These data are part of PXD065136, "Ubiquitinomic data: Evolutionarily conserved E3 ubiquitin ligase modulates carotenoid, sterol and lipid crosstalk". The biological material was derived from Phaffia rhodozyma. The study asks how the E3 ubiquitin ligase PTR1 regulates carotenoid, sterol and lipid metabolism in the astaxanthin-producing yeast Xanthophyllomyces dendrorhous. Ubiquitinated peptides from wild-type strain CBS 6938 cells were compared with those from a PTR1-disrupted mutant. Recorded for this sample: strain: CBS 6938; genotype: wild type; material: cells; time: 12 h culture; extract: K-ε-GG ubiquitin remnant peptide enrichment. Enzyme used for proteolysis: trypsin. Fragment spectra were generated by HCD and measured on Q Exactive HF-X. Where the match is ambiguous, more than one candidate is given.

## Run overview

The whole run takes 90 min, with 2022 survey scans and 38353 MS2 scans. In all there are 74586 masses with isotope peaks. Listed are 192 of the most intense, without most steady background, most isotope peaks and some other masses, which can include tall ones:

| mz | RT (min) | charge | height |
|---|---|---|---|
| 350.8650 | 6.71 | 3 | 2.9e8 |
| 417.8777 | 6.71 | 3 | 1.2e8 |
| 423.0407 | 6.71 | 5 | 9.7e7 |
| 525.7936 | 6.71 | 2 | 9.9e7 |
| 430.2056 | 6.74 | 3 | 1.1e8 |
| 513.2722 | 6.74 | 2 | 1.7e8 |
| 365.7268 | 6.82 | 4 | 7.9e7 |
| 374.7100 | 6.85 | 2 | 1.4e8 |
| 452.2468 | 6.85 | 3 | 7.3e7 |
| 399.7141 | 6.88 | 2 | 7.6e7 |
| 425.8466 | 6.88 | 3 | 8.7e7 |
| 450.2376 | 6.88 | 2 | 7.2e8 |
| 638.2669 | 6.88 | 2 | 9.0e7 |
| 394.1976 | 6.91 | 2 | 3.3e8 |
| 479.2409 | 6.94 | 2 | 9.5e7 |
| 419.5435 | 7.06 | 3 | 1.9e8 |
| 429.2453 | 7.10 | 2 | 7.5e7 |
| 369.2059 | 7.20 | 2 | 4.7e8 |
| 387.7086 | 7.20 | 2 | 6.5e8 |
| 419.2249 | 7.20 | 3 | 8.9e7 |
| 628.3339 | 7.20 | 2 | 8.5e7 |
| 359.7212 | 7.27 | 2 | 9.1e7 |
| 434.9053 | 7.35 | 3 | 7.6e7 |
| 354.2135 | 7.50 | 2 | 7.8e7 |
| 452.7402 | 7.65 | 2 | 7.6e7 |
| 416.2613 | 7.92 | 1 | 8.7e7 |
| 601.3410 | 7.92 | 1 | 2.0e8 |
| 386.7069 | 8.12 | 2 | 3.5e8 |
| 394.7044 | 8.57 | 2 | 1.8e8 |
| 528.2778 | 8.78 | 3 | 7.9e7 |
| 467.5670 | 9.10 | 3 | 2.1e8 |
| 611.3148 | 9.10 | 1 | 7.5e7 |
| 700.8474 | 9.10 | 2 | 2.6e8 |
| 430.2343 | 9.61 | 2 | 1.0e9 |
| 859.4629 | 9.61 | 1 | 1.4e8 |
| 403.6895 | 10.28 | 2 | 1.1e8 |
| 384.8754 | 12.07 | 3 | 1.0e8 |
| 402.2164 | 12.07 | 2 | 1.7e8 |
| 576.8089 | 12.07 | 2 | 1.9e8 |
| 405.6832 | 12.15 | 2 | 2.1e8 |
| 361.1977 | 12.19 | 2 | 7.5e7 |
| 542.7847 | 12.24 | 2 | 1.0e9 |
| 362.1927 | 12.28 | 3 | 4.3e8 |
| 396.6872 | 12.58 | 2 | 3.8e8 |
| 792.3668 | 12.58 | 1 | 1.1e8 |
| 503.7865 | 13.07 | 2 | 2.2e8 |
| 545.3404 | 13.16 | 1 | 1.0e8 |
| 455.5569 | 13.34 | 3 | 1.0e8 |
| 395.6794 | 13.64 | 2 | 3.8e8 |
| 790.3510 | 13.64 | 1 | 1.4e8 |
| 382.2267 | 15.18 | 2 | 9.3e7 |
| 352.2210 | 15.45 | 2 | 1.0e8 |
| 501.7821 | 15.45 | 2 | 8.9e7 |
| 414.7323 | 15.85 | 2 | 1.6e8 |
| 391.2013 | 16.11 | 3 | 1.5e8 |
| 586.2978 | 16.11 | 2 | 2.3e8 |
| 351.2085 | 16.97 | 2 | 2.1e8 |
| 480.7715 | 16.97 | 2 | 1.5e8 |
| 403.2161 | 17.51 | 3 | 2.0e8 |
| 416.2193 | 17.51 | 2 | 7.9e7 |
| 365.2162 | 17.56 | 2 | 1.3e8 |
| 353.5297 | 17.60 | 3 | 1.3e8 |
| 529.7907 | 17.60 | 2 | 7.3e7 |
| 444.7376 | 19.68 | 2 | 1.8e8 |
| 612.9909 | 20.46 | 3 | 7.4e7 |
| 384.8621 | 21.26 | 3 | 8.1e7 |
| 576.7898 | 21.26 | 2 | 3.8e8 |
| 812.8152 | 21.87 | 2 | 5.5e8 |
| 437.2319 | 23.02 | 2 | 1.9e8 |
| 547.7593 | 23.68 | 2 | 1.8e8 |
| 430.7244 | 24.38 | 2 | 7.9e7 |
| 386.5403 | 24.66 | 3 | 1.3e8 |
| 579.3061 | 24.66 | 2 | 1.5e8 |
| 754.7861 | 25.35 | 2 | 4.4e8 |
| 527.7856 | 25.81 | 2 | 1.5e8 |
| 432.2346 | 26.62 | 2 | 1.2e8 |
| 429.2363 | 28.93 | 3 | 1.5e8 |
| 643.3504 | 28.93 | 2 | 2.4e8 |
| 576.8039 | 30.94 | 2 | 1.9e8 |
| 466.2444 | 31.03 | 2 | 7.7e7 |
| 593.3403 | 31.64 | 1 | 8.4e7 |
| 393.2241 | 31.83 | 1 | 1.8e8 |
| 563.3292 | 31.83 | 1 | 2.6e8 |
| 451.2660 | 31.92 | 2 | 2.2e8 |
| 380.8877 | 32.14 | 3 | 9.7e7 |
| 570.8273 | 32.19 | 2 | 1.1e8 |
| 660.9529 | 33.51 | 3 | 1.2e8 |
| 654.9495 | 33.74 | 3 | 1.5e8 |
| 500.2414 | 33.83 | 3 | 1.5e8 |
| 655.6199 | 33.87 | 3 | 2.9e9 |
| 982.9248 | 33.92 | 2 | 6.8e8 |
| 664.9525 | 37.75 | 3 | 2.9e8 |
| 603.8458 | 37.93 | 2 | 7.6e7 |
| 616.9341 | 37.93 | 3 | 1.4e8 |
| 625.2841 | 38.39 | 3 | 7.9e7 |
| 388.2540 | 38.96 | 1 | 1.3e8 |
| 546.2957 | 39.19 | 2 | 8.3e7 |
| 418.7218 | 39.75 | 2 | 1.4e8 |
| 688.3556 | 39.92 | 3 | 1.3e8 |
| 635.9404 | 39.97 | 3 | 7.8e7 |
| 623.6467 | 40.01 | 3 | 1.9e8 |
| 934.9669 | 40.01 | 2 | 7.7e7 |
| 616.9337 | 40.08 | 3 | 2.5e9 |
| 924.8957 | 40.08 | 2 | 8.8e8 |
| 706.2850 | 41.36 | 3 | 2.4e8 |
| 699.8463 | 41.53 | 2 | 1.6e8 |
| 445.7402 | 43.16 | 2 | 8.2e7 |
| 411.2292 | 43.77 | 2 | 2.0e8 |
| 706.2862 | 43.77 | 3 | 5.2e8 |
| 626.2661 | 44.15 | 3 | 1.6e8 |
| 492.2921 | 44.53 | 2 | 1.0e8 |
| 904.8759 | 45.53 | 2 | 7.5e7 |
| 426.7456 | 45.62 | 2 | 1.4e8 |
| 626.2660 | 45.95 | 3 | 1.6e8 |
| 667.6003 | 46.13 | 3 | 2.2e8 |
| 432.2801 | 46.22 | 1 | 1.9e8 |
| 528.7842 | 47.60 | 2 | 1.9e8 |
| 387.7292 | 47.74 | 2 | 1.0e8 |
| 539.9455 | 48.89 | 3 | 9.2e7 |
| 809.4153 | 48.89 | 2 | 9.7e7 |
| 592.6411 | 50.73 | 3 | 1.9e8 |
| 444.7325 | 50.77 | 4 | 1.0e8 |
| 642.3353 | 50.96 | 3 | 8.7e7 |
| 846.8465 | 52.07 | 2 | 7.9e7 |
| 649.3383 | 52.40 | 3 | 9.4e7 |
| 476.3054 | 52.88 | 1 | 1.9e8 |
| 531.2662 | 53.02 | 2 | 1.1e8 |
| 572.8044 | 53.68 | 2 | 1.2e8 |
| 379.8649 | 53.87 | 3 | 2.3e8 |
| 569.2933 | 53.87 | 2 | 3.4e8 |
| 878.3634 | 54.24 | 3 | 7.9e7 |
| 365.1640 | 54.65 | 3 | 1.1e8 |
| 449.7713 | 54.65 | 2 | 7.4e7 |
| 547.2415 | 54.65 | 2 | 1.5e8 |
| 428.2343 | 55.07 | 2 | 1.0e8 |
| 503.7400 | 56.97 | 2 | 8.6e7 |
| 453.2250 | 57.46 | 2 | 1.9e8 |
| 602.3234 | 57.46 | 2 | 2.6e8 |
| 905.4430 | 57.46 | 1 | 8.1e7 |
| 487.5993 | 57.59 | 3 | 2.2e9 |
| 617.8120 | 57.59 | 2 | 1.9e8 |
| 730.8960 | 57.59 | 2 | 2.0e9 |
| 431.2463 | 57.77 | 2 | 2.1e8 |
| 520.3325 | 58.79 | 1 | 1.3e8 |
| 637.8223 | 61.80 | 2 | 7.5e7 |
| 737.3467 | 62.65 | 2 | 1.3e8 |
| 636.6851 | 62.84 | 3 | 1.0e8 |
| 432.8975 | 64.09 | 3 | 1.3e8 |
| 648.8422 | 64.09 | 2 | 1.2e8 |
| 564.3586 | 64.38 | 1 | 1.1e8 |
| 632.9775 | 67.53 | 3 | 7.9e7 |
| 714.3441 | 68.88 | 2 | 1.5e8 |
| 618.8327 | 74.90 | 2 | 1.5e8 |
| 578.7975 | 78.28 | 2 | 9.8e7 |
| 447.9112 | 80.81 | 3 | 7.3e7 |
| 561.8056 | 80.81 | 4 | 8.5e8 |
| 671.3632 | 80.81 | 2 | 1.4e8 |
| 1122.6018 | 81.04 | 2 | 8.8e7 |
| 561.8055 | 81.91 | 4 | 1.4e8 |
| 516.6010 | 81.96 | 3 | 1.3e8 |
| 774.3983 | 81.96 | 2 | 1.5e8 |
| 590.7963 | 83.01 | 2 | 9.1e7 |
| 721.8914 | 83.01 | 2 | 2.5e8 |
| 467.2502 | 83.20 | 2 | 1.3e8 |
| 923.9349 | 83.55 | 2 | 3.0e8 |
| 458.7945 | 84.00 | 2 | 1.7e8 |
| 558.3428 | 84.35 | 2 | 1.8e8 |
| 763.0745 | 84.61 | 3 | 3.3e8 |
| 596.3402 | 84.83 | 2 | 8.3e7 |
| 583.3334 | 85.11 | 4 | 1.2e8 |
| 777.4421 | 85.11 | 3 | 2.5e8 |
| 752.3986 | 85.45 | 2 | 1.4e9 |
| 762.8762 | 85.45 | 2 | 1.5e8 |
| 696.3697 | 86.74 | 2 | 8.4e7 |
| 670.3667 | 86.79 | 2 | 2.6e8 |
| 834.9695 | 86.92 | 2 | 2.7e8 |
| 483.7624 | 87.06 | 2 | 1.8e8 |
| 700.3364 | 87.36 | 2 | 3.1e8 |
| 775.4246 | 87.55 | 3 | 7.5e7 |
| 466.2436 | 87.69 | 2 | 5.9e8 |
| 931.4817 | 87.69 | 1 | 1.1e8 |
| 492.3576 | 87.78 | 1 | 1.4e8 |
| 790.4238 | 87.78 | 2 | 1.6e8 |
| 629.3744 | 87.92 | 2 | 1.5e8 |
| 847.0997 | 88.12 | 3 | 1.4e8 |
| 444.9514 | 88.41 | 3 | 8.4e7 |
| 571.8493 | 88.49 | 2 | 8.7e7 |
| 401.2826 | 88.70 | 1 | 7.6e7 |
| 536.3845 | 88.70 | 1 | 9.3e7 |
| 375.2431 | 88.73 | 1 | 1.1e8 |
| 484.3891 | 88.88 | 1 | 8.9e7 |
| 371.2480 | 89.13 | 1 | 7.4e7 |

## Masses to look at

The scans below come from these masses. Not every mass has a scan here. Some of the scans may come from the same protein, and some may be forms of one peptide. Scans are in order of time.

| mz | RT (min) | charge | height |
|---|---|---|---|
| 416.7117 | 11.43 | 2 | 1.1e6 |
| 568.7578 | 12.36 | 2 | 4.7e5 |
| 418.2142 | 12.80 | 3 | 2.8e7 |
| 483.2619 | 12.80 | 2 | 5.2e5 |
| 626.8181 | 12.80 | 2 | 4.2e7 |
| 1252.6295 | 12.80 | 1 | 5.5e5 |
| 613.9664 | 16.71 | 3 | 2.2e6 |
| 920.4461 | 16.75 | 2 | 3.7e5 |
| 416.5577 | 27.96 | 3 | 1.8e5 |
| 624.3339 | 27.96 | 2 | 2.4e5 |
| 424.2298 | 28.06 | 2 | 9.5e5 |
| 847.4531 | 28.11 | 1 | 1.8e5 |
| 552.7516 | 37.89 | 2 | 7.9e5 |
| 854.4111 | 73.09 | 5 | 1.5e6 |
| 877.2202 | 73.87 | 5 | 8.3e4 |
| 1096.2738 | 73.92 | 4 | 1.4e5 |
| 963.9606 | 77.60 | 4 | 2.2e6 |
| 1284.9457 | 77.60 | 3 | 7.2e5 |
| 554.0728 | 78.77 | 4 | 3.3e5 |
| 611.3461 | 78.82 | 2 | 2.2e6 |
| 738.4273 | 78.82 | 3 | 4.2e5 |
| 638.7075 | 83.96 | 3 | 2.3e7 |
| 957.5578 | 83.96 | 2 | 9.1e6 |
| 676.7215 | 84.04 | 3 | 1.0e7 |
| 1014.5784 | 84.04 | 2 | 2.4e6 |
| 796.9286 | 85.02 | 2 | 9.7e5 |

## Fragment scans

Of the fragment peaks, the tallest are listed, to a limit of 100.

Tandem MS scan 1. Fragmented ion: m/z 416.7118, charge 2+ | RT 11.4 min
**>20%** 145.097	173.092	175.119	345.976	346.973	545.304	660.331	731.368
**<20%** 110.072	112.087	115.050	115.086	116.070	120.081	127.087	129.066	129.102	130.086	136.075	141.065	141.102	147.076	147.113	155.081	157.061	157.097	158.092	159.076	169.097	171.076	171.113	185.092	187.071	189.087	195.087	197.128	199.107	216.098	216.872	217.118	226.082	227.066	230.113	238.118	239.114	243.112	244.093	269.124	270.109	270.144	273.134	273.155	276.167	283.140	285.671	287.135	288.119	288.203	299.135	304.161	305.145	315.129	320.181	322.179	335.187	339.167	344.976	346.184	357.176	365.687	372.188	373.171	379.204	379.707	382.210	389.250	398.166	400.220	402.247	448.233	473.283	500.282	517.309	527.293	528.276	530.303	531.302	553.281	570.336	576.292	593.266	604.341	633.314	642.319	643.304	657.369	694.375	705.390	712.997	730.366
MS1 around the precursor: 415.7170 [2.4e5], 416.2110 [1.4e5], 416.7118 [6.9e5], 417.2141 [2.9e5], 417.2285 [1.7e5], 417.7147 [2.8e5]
Proposed peptide: TADQIER (0.75); or none of these (0.25)
From: Uncharacterized protein (A0A0F7SJS7, Phaffia rhodozyma), if the peptide is right
Fragment annotation: y_5 = 660.331; a_2 = 145.097; b_2 = 173.092; y_1 = 175.119; y_4 = 545.304; y_6 = 731.368; int(DQ) = 244.093; y_2 = 304.161; b_4-H2O = 398.166; y_4-NH3 = 528.276; b_3 = 288.119; b_2-H2O = 155.081; b_3-H2O = 270.109; y_5-NH3 = 643.304; y_4-H2O = 527.293; y_1-NH3 = 158.092; y_2-NH3 = 287.135; int(AD) = 187.071; y_3-NH3 = 400.220; int(ADQ) = 315.129; int(DQI) = 357.176; int(DQ-CO) = 216.098; int(AD-CO) = 159.076; Imm-R-NH3 = 112.087; y_5-H2O = 642.319; y_4++ = 273.155

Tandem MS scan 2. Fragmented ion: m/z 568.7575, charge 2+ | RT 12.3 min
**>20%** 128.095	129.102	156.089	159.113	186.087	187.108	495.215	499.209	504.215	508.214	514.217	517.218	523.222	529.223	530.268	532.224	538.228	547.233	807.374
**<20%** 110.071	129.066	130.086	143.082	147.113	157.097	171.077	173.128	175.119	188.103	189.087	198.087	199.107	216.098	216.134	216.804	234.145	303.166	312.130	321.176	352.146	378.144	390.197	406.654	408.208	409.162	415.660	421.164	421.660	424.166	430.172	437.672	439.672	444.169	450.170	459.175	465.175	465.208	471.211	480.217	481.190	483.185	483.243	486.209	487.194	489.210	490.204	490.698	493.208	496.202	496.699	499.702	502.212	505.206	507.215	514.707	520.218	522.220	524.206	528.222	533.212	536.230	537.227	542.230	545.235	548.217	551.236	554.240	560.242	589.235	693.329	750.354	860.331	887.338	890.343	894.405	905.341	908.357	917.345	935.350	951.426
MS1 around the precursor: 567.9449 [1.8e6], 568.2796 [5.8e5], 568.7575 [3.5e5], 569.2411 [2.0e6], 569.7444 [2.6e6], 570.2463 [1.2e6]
Proposed peptide: GGAGSGGYPGNSR (0.90)
From: non-specific serine/threonine protein kinase (A0A0F7SG22, Phaffia rhodozyma)
Fragment annotation: y_5 = 530.268; y_8 = 807.374; b_3 = 186.087; y_7 = 750.354; precursor-NH3++ = 560.242; y_9 = 894.405; y_10 = 951.426; y_6 = 693.329; y_1 = 175.119; b_8-H2O = 589.235; b_5-H2O = 312.130

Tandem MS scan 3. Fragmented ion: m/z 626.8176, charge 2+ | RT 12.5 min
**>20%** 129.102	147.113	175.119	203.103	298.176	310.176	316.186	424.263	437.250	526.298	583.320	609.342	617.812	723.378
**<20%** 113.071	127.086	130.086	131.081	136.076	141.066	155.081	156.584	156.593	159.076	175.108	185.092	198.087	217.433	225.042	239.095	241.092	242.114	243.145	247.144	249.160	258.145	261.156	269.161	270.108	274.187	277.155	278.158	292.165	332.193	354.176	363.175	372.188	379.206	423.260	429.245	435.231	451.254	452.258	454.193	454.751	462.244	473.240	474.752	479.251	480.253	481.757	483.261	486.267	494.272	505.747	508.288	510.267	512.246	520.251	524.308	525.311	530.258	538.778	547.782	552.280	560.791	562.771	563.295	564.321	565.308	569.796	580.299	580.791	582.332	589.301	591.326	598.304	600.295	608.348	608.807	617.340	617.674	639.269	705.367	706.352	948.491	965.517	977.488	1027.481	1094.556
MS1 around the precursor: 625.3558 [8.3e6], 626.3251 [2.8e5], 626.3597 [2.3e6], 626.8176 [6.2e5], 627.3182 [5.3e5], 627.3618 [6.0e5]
Proposed peptide: GTEK[GG]NTAYVR (0.99)
From: Amino acid transporters (A0A0F7SXP9, Phaffia rhodozyma)
Fragment annotation: y_6 = 723.378; y_1 = 175.119; y_3 = 437.250; precursor-H2O++ = 617.812; y_7 = 965.517; y_4 = 508.288; y_2 = 274.187; y_8-H2O++ = 538.778; y_7++ = 483.261; b_3-H2O = 270.108; b_2-H2O = 141.066; Imm-Y = 136.076; y_9-H2O++ = 589.301; y_8 = 1094.556; b_4-H2O = 512.246; b_4 = 530.258; b_2 = 159.076; y_9++ = 598.304; y_6-NH3 = 706.352; y_8++ = 547.782; a_2 = 131.081; y_6-H2O = 705.367; y_5-H2O = 591.326; y_7-NH3 = 948.491; y_7-NH3++ = 474.752

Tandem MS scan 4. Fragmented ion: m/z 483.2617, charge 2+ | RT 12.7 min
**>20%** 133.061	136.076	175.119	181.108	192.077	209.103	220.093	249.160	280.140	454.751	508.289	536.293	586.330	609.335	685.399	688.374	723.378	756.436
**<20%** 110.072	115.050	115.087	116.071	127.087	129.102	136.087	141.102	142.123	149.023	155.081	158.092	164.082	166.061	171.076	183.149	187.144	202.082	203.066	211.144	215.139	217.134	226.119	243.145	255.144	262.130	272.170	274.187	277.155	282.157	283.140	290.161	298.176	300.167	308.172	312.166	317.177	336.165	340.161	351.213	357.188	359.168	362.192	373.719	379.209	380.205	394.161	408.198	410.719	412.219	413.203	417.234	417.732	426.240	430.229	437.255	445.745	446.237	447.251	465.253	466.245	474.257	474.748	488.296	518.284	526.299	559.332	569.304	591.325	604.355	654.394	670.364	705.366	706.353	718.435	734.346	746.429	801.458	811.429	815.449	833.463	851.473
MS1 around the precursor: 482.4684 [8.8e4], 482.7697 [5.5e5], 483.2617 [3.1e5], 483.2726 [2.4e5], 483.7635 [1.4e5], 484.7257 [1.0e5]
Compared with scan 3, the neutral mass is about 287.11 Da lighter. The two peak together, so the shorter may have broken off the longer in the ion source. The peaks in common include scan 3's y_1, y_2, y_3, y_4 and y_6.
Proposed peptide: K[GG]NTAYVR (0.99)
From: Amino acid transporters (A0A0F7SXP9, Phaffia rhodozyma)
Fragment annotation: y_5 = 609.335; Imm-Y = 136.076; y_6 = 723.378; y_1 = 175.119; y_4 = 508.289; y_3 = 437.255; y_5-H2O = 591.325; precursor-NH3++ = 474.748; b_2-NH3 = 340.161; y_2 = 274.187; b_2 = 357.188; precursor-H2O++ = 474.257; y_6-NH3 = 706.353; y_6-H2O = 705.366; y_6++ = 362.192; y_1-NH3 = 158.092

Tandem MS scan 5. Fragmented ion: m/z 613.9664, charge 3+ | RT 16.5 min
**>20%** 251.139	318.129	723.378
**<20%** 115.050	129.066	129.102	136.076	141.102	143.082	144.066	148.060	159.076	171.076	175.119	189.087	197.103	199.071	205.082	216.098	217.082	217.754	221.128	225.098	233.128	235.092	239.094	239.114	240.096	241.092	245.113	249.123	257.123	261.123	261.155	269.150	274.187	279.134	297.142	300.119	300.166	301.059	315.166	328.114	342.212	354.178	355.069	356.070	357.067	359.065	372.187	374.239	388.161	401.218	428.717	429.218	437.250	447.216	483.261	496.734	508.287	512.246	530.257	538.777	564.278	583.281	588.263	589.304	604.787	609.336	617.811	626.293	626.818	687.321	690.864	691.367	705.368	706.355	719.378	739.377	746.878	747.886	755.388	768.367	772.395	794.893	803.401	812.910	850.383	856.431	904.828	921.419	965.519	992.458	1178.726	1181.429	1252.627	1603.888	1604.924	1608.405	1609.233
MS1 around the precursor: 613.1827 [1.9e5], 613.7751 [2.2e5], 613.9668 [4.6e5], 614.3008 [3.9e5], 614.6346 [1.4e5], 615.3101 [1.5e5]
Against scan 3, the neutral mass is about 587.26 Da heavier. Recurring here: scan 3's y_1, y_2, y_3, y_4, y_6, y_7 and y_7++.
Proposed peptide: DTEK[GG]GTEK[GG]NTAYVR (0.90)
From: Amino acid transporters (A0A0F7SXP9, Phaffia rhodozyma)
Fragment annotation: a_3 = 318.129; y_6 = 723.378; y_4 = 508.287; a_2 = 189.087; y_5 = 609.336; y_3 = 437.250; b_2 = 217.082; y_1 = 175.119; b_2-H2O = 199.071; b_3-H2O = 328.114; y_11++ = 747.886; y_2 = 274.187; y_7 = 965.519; int(EK[GG]) = 372.187; int(TEK[GG]G) = 530.257; b_4 = 588.263; y_10-H2O++ = 617.811; int(EK[GG]-H2O) = 354.178; y_7++ = 483.261; int(GT) = 159.076; y_8-H2O++ = 538.777; y_6-NH3 = 706.355; y_12-H2O++ = 803.401; y_11-NH3++ = 739.377; y_10++ = 626.818; int(K[GG]G) = 300.166; y_10 = 1252.627; y_6-H2O = 705.368; y_9-H2O++ = 589.304; Imm-Y = 136.076; int(NT) = 216.098

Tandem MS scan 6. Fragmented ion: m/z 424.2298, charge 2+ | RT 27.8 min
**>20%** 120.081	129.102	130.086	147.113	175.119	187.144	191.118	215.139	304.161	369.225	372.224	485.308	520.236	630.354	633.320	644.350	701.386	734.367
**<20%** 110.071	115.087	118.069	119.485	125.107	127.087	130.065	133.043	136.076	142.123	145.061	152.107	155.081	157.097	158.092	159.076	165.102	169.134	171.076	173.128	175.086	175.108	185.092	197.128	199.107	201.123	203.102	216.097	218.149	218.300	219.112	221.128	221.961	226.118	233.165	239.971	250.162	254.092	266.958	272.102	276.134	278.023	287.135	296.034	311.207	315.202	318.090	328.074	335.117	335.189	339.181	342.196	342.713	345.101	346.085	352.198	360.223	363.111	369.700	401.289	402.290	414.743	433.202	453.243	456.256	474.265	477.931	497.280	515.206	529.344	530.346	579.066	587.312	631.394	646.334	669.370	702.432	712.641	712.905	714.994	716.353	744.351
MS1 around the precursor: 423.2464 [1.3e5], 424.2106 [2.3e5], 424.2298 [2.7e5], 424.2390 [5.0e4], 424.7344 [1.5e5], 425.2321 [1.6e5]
Proposed peptide: LTISEER (0.99)
From: 40S ribosomal protein S4 (A0A0F7SUM4, Phaffia rhodozyma)
Fragment annotation: y_5 = 633.320; y_4 = 520.236; a_2 = 187.144; y_6 = 734.367; b_2 = 215.139; y_1 = 175.119; y_2 = 304.161; b_2-H2O = 197.128; y_3 = 433.202; y_1-NH3 = 158.092; y_2-NH3 = 287.135; y_6-H2O = 716.353

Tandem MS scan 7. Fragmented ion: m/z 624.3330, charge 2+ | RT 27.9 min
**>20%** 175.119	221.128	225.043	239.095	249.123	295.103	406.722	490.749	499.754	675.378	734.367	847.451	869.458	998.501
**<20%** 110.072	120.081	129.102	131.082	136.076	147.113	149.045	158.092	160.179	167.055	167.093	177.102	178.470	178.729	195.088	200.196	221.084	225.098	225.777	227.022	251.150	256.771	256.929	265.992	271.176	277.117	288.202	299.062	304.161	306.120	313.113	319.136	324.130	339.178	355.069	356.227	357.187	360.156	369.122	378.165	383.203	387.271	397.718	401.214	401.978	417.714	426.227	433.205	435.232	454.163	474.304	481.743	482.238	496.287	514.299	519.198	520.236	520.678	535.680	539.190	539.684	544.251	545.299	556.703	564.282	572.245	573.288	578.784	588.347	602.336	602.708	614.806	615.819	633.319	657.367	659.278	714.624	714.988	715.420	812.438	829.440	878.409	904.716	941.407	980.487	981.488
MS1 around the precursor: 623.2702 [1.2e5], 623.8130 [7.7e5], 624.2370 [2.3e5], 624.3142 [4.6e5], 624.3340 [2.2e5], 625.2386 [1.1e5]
Relative to scan 6, this peptide measures about 400.21 Da heavier. Recurring here: scan 6's y_1, y_2, y_3, y_4, y_5 and y_6.
Proposed peptide: GTK[GG]LTISEER (0.99)
From: 40S ribosomal protein S4 (A0A0F7SUM4, Phaffia rhodozyma)
Fragment annotation: y_6 = 734.367; y_7 = 847.451; y_1 = 175.119; y_4 = 520.236; b_3 = 401.214; y_5 = 633.319; b_3-H2O = 383.203; y_2 = 304.161; y_8++ = 545.299; precursor-NH3++ = 615.819; b_4 = 514.299; a_2 = 131.082; y_1-NH3 = 158.092; y_3 = 433.205; b_4-H2O = 496.287; y_7-H2O = 829.440

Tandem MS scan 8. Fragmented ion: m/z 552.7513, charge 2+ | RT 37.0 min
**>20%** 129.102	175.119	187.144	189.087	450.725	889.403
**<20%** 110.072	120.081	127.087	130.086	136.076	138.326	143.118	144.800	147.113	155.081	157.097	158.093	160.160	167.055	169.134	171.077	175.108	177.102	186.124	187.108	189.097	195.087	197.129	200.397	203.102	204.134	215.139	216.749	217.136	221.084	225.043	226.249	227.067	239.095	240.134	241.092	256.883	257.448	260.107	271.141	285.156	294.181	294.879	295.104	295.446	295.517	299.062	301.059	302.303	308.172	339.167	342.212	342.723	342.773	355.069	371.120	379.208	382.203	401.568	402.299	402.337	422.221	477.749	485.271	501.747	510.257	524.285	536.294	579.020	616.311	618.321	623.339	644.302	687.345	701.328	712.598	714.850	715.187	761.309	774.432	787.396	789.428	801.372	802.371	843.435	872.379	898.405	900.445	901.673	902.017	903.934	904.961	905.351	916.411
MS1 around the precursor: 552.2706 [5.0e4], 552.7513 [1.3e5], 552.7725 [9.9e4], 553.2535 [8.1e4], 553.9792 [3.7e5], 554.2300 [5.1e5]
Proposed peptide: unknown

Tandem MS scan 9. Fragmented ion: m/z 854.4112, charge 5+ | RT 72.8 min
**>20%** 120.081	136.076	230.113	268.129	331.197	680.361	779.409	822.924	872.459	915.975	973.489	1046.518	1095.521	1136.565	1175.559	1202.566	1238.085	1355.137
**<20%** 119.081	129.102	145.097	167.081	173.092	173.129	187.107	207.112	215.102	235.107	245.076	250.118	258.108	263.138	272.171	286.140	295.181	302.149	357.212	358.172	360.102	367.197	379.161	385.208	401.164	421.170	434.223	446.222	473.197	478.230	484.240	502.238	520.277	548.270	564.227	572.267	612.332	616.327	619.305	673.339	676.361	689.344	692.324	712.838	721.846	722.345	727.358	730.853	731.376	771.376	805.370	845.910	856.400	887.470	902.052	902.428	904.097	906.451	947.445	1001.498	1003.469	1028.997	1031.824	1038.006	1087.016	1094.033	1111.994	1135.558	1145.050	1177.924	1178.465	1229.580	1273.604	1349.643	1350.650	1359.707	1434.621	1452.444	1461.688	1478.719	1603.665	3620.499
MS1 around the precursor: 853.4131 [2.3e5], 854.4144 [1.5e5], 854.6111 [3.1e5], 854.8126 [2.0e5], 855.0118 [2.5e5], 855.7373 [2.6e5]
Proposed peptide: ATFEDKPSAVEPSTVYAADVDEDSVSPTPLKDTEK[GG]GTEK (0.70); or ATFEDKPSAVEPSTVYAADVDEDSVSPTPLKDTEKGTEK[GG] (0.25)
The peaks do not settle the modification site.
From: Amino acid transporters (A0A0F7SXP9, Phaffia rhodozyma)
Fragment annotation under the best match: y_14++ = 822.924; y_19++ = 1095.521; b_11 = 1175.559; y_17++ = 973.489; y_13++ = 779.409; Imm-Y = 136.076; y_16++ = 915.975; y_24++ = 1355.137; y_21++ = 1202.566; b_10 = 1046.518; y_11++ = 680.361; y_22++ = 1238.085; int(PST-H2O) = 268.129; Imm-F = 120.081; y_15++ = 872.459; y_18++ = 1038.006; b_9 = 947.445; b_2 = 173.092; y_23++ = 1273.604; y_20++ = 1145.050; int(PST) = 286.140; int(ED) = 245.076; int(YA) = 235.107; int(PSTV) = 385.208; y_8-H2O = 1003.469; int(PSTVYA) = 619.305; int(DV) = 215.102; y_4 = 434.223; y_18-H2O++ = 1028.997; b_14++ = 730.853; int(YAAD) = 421.170; b_5 = 564.227; a_2 = 145.097; b_14-H2O++ isotope = 722.345; y_1-H2O = 129.102; b_14-H2O++ = 721.846; int(AAD) = 258.108; int(SV) = 187.107; int(PSAVE) = 484.240; y_19-NH3++ = 1087.016; b_3-H2O = 302.149; int(YA-CO) = 207.112; int(DED) = 360.102; int(LKD) = 357.212; y_7 = 906.451; y_8-H2O++ = 502.238; y_22-NH3++ = 1229.580; b_6 = 692.324; y_5 = 676.361; int(PSTVY) = 548.270; y_28+++ = 1031.824; y_11 = 1359.707; int(VY) = 263.138; int(ADVD) = 401.164

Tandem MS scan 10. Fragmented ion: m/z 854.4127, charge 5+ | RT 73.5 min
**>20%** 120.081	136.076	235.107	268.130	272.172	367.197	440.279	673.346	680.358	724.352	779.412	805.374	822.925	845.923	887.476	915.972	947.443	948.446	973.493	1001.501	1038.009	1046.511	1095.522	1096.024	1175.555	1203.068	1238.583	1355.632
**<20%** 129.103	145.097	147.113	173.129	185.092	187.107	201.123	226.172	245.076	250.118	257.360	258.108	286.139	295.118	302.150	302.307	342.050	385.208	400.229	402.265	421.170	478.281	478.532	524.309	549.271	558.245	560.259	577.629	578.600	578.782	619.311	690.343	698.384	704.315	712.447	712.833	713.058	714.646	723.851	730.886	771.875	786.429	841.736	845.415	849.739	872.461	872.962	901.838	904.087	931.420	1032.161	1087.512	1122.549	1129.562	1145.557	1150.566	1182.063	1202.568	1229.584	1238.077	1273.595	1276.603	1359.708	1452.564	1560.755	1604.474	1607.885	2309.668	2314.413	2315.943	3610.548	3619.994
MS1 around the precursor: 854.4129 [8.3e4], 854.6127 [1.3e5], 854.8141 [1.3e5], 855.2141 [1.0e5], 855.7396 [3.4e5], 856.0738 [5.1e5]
Proposed peptide: ATFEDKPSAVEPSTVYAADVDEDSVSPTPLK[GG]DTEKGTEK (0.35); or ATFEDKPSAVEPSTVYAADVDEDSVSPTPLKDTEKGTEK[GG] (0.30); or ATFEDKPSAVEPSTVYAADVDEDSVSPTPLKDTEK[GG]GTEK (0.25)
The peaks do not settle the modification site.
From: Amino acid transporters (A0A0F7SXP9, Phaffia rhodozyma)
Fragment annotation under the best match: y_14++ = 822.925; y_13++ = 779.412; b_11 = 1175.555; y_19++ isotope = 1096.024; y_17++ = 973.493; int(PST-H2O) = 268.130; y_19++ = 1095.522; y_16++ = 915.972; y_11++ = 680.358; Imm-F = 120.081; Imm-Y = 136.076; b_10 = 1046.511; y_22++ isotope = 1238.583; y_18++ = 1038.009; b_9 isotope = 948.446; b_9 = 947.443; y_21++ isotope = 1203.068; y_6-H2O = 673.346; a_2 = 145.097; int(PST) = 286.139; int(AAD) = 258.108; b_3-H2O = 302.150; y_15++ isotope = 872.962; int(YAAD) = 421.170; y_22++ = 1238.077; y_15++ = 872.461; y_22-NH3++ = 1229.584; y_23++ = 1273.595; y_11 = 1359.708; y_21++ = 1202.568; int(PSTV) = 385.208; y_1-H2O = 129.103; int(PSTVYA) = 619.311; y_12++ = 730.886; b_15-NH3++ = 771.875; y_1 = 147.113

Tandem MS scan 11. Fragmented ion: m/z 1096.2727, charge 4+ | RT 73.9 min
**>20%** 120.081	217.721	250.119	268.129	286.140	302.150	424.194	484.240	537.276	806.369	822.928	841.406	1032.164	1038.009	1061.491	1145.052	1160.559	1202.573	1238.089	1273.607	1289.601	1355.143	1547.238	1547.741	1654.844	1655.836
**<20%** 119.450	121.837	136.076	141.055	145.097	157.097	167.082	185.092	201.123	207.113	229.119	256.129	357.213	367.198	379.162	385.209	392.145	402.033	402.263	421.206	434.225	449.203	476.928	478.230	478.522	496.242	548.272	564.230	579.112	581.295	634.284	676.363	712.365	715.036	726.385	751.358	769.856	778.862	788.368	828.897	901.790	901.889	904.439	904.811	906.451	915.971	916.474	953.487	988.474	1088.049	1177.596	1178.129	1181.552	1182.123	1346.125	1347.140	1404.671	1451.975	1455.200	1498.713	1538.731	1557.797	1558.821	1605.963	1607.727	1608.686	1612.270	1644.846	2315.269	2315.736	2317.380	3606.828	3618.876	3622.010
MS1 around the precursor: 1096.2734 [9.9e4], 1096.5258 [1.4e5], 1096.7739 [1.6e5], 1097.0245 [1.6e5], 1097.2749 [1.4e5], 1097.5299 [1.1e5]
Proposed peptide: ATFEDK[GG]PSAVEPSTVYAADVDEDSVSPTPLKDTEK[GG]GTEK (0.90)
From: Amino acid transporters (A0A0F7SXP9, Phaffia rhodozyma)
Fragment annotation: y_24++ = 1355.143; y_22++ = 1238.089; y_23++ = 1273.607; y_28++ isotope = 1547.741; b_11 = 1289.601; y_21++ = 1202.573; b_6 = 806.369; int(PST-H2O) = 268.129; y_20++ = 1145.052; y_28++ = 1547.238; int(PSAVE) = 484.240; b_9 = 1061.491; b_10 = 1160.559; b_3-H2O = 302.150; y_14++ = 822.928; Imm-F = 120.081; int(PST) = 286.140; y_18++ = 1038.009; int(PS) = 185.092; y_5 = 676.363; y_4 = 434.225; a_2 = 145.097; y_25++ = 1404.671; y_14 = 1644.846; b_5 = 564.230; y_7 = 906.451; y_16++ isotope = 916.474; y_26++ = 1455.200; int(LKD) = 357.213; int(PSTVY) = 548.272; b_15-NH3++ = 828.897; int(FEDK[GG]) = 634.284; int(FED) = 392.145; b_4 = 449.203; int(PS-H2O) = 167.082; y_27++ = 1498.713; int(PSTV) = 385.209; b_14-H2O++ = 778.862; y_28-NH3++ = 1538.731; y_16++ = 915.971; int(PSA) = 256.129; Imm-Y = 136.076; int(PSAVEP) = 581.295; a_4 = 421.206; y_24-H2O++ = 1346.125; int(TV) = 201.123; int(PS-CO) = 157.097; int(VE) = 229.119

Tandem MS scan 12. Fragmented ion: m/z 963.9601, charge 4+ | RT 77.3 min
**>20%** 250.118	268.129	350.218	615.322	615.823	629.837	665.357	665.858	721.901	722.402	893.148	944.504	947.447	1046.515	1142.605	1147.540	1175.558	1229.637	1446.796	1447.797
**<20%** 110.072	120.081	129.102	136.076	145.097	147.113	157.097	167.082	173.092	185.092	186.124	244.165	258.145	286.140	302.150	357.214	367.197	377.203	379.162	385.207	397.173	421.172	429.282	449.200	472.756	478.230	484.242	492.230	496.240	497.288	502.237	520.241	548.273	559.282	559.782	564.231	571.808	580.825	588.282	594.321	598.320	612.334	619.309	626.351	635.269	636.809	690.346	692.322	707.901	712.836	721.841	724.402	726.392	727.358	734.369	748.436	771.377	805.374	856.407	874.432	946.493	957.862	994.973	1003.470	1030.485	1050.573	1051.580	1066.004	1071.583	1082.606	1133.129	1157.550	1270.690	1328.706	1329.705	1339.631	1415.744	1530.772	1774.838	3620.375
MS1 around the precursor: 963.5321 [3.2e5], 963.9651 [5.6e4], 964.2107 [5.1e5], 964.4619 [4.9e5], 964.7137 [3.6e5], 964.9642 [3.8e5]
Against scan 11, this peptide measures about 529.25 Da lighter. Recurring here: that scan's b_4 and b_5. Moved by the same mass: scan 11's y_5 to 147.113 (y_1 here), y_7 to 377.203 (y_3 here).
Proposed peptide: ATFEDKPSAVEPSTVYAADVDEDSVSPTPLK[GG]DTEK (0.99)
From: Amino acid transporters (A0A0F7SXP9, Phaffia rhodozyma)
Fragment annotation: b_11 = 1175.558; y_10 = 1229.637; y_9 = 1142.605; y_7 = 944.504; int(PST-H2O) = 268.129; y_20++ = 1147.540; b_10 = 1046.515; b_9 = 947.447; y_10++ isotope = 615.823; y_10++ = 615.322; Imm-F = 120.081; y_24++ = 1339.631; b_2 = 173.092; y_19++ = 1066.004; y_1-H2O = 129.102; y_4 = 492.230; b_3-H2O = 302.150; Imm-Y = 136.076; a_2 = 145.097; y_18++ = 1030.485; y_9++ = 571.808; int(PS) = 185.092; int(PST) = 286.140; y_11 isotope = 1329.705; y_5 = 734.369; y_15 = 1774.838; y_7++ = 472.756; y_12 = 1415.744; b_5 = 564.231; y_13 = 1530.772; b_6 = 692.322; y_3 = 377.203; b_11++ = 588.282; int(PSTV) = 385.207; b_4 = 449.200; int(PS-H2O) = 167.082; y_11 = 1328.706; y_17++ = 994.973; int(FEDK) = 520.241; int(PSTVYA) = 619.309; int(PSTVY) = 548.273; int(YAAD) = 421.172; int(PSAVE) = 484.242; b_11-H2O = 1157.550; b_12++ = 636.809; b_14-H2O++ = 721.841; y_1 = 147.113; int(PS-CO) = 157.097; y_2-H2O = 258.145

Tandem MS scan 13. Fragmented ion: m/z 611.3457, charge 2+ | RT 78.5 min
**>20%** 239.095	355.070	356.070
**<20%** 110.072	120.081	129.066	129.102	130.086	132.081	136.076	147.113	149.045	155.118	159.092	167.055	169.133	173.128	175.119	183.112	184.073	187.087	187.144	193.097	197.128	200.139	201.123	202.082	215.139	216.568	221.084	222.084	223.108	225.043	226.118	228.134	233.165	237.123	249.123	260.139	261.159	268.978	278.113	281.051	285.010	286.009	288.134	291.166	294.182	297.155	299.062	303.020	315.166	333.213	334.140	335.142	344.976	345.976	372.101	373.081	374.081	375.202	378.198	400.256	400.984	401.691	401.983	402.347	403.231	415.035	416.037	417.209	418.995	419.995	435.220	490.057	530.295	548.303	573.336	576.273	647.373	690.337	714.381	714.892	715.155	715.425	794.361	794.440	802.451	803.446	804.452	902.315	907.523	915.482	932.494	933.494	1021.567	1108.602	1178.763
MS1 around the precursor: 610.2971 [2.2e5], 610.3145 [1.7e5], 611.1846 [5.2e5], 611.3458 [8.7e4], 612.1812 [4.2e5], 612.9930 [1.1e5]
Proposed peptide: LSNIFVIGSGSK (0.99)
From: 40S ribosomal protein S4 (A0A0F7SUM4, Phaffia rhodozyma)
Fragment annotation: y_8 = 794.440; b_3 = 315.166; y_6 = 548.303; y_5 = 435.220; y_7 = 647.373; Imm-F = 120.081; a_2 = 173.128; b_2 = 201.123; y_9 = 907.523; y_1 = 147.113; y_1-H2O = 129.102; y_11 = 1108.602; y_10 = 1021.567; b_3-H2O = 297.155; y_4 = 378.198; y_3 = 291.166; y_1-NH3 = 130.086; y_5-H2O = 417.209; y_6-H2O = 530.295; b_2-H2O = 183.112

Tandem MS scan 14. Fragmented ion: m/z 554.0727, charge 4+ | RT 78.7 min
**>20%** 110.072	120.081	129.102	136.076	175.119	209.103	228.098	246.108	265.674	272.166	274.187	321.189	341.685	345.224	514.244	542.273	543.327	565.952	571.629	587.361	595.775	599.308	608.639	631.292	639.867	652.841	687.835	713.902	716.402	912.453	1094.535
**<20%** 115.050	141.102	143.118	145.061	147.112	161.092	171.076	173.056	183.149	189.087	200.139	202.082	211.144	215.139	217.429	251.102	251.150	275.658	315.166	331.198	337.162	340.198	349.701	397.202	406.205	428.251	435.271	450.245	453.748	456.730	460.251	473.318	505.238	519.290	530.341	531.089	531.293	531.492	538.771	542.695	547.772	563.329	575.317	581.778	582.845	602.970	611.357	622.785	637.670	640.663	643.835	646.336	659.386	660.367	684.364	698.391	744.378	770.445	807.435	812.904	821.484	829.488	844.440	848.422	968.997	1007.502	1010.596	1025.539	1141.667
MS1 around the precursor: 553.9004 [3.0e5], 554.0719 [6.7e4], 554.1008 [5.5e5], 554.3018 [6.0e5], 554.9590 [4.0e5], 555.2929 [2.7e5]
Proposed peptide: LSNIFVIGSGSKPAVSLPK[GG]GK (0.85); or LSNIFVIGSGSKPAVSLPKGK[GG] (0.05)
The peaks do not settle the modification site.
From: 40S ribosomal protein S4 (A0A0F7SUM4, Phaffia rhodozyma)
Fragment annotation under the best match: y_4 = 543.327; y_1-H2O = 129.102; y_14++ = 713.902; Imm-F = 120.081; y_4++ = 272.166; y_9 = 1010.596; b_3 = 315.166; y_1 = 147.112; y_15++ = 770.445; b_4 = 428.251; b_5 = 575.317

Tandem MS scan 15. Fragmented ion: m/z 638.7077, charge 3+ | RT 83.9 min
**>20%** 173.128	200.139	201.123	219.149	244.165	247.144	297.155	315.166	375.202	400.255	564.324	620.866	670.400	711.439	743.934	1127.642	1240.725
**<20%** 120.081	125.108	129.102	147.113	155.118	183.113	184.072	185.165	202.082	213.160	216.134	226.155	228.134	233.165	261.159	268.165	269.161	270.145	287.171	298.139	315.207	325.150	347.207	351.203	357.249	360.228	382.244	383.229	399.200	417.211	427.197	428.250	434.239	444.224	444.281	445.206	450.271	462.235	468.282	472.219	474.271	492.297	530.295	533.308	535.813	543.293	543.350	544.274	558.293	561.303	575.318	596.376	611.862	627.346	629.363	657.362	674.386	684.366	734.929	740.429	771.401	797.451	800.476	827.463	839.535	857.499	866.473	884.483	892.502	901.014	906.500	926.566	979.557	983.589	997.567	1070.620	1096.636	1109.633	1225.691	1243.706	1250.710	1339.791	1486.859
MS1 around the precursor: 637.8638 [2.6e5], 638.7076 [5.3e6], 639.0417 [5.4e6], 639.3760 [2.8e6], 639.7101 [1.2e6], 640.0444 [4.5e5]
Against scan 13, the neutral mass is about 692.42 Da heavier. Recurring here: scan 13's b_2, b_3 and y_1. Moved by the same mass: that scan's y_3 to 983.589 (y_10 here), y_4 to 1070.620 (y_11 here), y_5 to 1127.642 (y_12 here), y_6 to 1240.725 (y_13 here), y_7 to 1339.791 (y_14 here).
Proposed peptide: LSNIFVIGSGSKPAVSLPK (0.99)
From: 40S ribosomal protein S4 (A0A0F7SUM4, Phaffia rhodozyma)
Fragment annotation: y_2 = 244.165; y_15++ = 743.934; b_3 = 315.166; y_13++ = 620.866; y_12 = 1127.642; int(NI-CO) = 200.139; y_12++ = 564.324; y_14++ = 670.400; a_2 = 173.128; y_7 = 711.439; y_13 = 1240.725; int(FV) = 247.144; b_2 = 201.123; b_3-H2O = 297.155; a_4 = 400.255; int(FV-CO) = 219.149; int(NIF) = 375.202; int(SN) = 202.082; y_2-H2O = 226.155; y_1-H2O = 129.102; int(NI) = 228.134; Imm-F = 120.081; y_10 = 983.589; y_18++ = 901.014; int(IF) = 261.159; y_17++ = 857.499; y_11 = 1070.620; y_16++ = 800.476; int(NIFV) = 474.271; int(IFV) = 360.228; y_4 = 444.281; int(SNIF) = 462.235; b_2-H2O = 183.113; int(VI-CO) = 185.165; b_4 = 428.250; y_11++ = 535.813; y_14 = 1339.791; y_1 = 147.113; y_3 = 357.249; int(PAVSL) = 468.282; int(IF-CO) = 233.165; a_3 = 287.171; y_9 = 926.566; y_18-NH3++ = 892.502; y_8 = 839.535; b_8-NH3 = 827.463; b_6-NH3 = 657.362; y_15-H2O++ = 734.929; b_6 = 674.386; y_6-H2O = 596.376; int(VI) = 213.160; b_5 = 575.318; y_15 = 1486.859; y_13-H2O++ = 611.862; y_12-H2O = 1109.633; b_3-NH3 = 298.139; y_10++ = 492.297; y_5 = 543.350; int(PAV) = 268.165; b_5-NH3 = 558.293; int(SK) = 216.134; int(SN-H2O) = 184.072

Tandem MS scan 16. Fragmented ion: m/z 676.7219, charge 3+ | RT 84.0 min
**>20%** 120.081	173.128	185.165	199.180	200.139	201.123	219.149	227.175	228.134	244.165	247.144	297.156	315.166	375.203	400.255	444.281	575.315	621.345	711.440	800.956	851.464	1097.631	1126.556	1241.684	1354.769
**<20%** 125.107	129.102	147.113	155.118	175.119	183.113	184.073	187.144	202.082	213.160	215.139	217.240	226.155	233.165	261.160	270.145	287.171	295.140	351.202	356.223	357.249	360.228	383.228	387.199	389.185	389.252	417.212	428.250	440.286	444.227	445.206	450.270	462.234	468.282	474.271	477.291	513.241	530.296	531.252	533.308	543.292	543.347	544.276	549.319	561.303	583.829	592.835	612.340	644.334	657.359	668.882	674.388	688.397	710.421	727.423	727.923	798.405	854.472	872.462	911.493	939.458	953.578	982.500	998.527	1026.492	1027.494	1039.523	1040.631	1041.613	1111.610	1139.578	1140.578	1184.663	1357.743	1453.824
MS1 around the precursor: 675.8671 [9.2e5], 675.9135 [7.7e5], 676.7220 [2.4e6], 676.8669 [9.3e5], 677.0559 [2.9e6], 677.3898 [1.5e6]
Relative to scan 15, the neutral mass is about 114.04 Da heavier. The peaks in common include that scan's b_5, b_6, y_1, y_2, y_3, y_4, y_5 and y_7. Shifted by that mass, divided by the ion's charge: scan 15's y_8 to 953.578, y_10 to 1097.631, y_10++ to 549.319, y_11 to 1184.663, y_11++ to 592.835.
Proposed peptide: LSNIFVIGSGSK[GG]PAVSLPK (0.99)
From: 40S ribosomal protein S4 (A0A0F7SUM4, Phaffia rhodozyma)
Fragment annotation: y_7 = 711.440; y_2 = 244.165; b_3 = 315.166; y_12 = 1241.684; b_2 = 201.123; a_2 = 173.128; int(NI-CO) = 200.139; int(FV) = 247.144; y_13 = 1354.769; b_5 = 575.315; b_3-H2O = 297.156; a_4 = 400.255; int(NIF) = 375.203; y_12++ = 621.345; int(VI-CO) = 185.165; y_4 = 444.281; int(FV-CO) = 219.149; y_15++ = 800.956; int(NI) = 228.134; Imm-F = 120.081; y_10 = 1097.631; int(SN) = 202.082; int(VI) = 213.160; y_11 = 1184.663; int(IF) = 261.160; b_4 = 428.250; int(IFV) = 360.228; int(SNIF) = 462.234; y_2-H2O = 226.155; int(NIFV) = 474.271; y_14++ isotope = 727.923; y_14++ = 727.423; y_1-H2O = 129.102; b_2-H2O = 183.113; y_11++ = 592.835; y_8-H2O++ = 468.282; y_7++ = 356.223; y_8 = 953.578; y_5 = 543.347; a_3 = 287.171; y_3 = 357.249; y_13-H2O++ = 668.882; y_8++ = 477.291; y_1 = 147.113; b_6 = 674.388; y_14 = 1453.824; y_11-H2O++ = 583.829; y_12-H2O++ = 612.340; b_6-NH3 = 657.359; y_10++ = 549.319; int(GSK[GG]) = 387.199; int(SN-H2O) = 184.073; int(IF-CO) = 233.165

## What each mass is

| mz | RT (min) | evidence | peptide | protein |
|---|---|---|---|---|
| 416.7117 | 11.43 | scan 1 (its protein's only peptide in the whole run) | TADQIER (uncertain) | Uncharacterized protein (A0A0F7SJS7), if the peptide is right (rests on one peptide) |
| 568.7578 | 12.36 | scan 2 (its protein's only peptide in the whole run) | GGAGSGGYPGNSR | non-specific serine/threonine protein kinase (A0A0F7SG22) (rests on one peptide) |
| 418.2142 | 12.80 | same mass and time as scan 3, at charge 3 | GTEK[GG]NTAYVR | Amino acid transporters (A0A0F7SXP9) |
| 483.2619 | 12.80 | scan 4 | K[GG]NTAYVR | Amino acid transporters (A0A0F7SXP9) |
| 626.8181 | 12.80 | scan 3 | GTEK[GG]NTAYVR | Amino acid transporters (A0A0F7SXP9) |
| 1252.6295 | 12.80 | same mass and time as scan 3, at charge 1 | GTEK[GG]NTAYVR | Amino acid transporters (A0A0F7SXP9) |
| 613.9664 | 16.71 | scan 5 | DTEK[GG]GTEK[GG]NTAYVR | Amino acid transporters (A0A0F7SXP9) |
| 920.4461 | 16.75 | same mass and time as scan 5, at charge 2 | DTEK[GG]GTEK[GG]NTAYVR | Amino acid transporters (A0A0F7SXP9) |
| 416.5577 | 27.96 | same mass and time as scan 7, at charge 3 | GTK[GG]LTISEER | 40S ribosomal protein S4 (A0A0F7SUM4) |
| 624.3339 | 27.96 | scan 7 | GTK[GG]LTISEER | 40S ribosomal protein S4 (A0A0F7SUM4) |
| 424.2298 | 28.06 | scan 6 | LTISEER | 40S ribosomal protein S4 (A0A0F7SUM4) |
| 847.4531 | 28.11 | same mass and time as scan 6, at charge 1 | LTISEER | 40S ribosomal protein S4 (A0A0F7SUM4) |
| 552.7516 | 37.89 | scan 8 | unlabelled | - |
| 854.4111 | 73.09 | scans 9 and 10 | ATFEDKPSAVEPSTVYAADVDEDSVSPTPLKDTEK[GG]GTEK (site uncertain) | Amino acid transporters (A0A0F7SXP9) |
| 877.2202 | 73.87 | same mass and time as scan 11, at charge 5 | ATFEDK[GG]PSAVEPSTVYAADVDEDSVSPTPLKDTEK[GG]GTEK | Amino acid transporters (A0A0F7SXP9) |
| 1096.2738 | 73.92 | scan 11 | ATFEDK[GG]PSAVEPSTVYAADVDEDSVSPTPLKDTEK[GG]GTEK | Amino acid transporters (A0A0F7SXP9) |
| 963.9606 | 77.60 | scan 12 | ATFEDKPSAVEPSTVYAADVDEDSVSPTPLK[GG]DTEK | Amino acid transporters (A0A0F7SXP9) |
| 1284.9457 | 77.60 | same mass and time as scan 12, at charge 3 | ATFEDKPSAVEPSTVYAADVDEDSVSPTPLK[GG]DTEK | Amino acid transporters (A0A0F7SXP9) |
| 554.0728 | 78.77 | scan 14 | LSNIFVIGSGSKPAVSLPK[GG]GK (site uncertain) | 40S ribosomal protein S4 (A0A0F7SUM4) |
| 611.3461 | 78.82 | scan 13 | LSNIFVIGSGSK | 40S ribosomal protein S4 (A0A0F7SUM4) |
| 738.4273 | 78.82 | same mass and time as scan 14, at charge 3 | LSNIFVIGSGSKPAVSLPK[GG]GK (site uncertain) | 40S ribosomal protein S4 (A0A0F7SUM4) |
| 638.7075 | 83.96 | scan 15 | LSNIFVIGSGSKPAVSLPK | 40S ribosomal protein S4 (A0A0F7SUM4) |
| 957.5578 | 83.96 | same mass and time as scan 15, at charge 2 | LSNIFVIGSGSKPAVSLPK | 40S ribosomal protein S4 (A0A0F7SUM4) |
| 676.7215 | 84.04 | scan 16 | LSNIFVIGSGSK[GG]PAVSLPK | 40S ribosomal protein S4 (A0A0F7SUM4) |
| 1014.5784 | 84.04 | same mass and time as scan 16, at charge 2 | LSNIFVIGSGSK[GG]PAVSLPK | 40S ribosomal protein S4 (A0A0F7SUM4) |
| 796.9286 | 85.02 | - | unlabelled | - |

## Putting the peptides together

- Scans 3, 4, 5, 9, 10, 11 and 12: 5 peptides of Amino acid transporters (A0A0F7SXP9, Phaffia rhodozyma). These scans cover residues 4-48 of its 495 residues.
- Scans 6, 7, 13, 14, 15 and 16: 5 peptides of 40S ribosomal protein S4 (A0A0F7SUM4, Phaffia rhodozyma). These scans cover residues 222-252 of its 261 residues.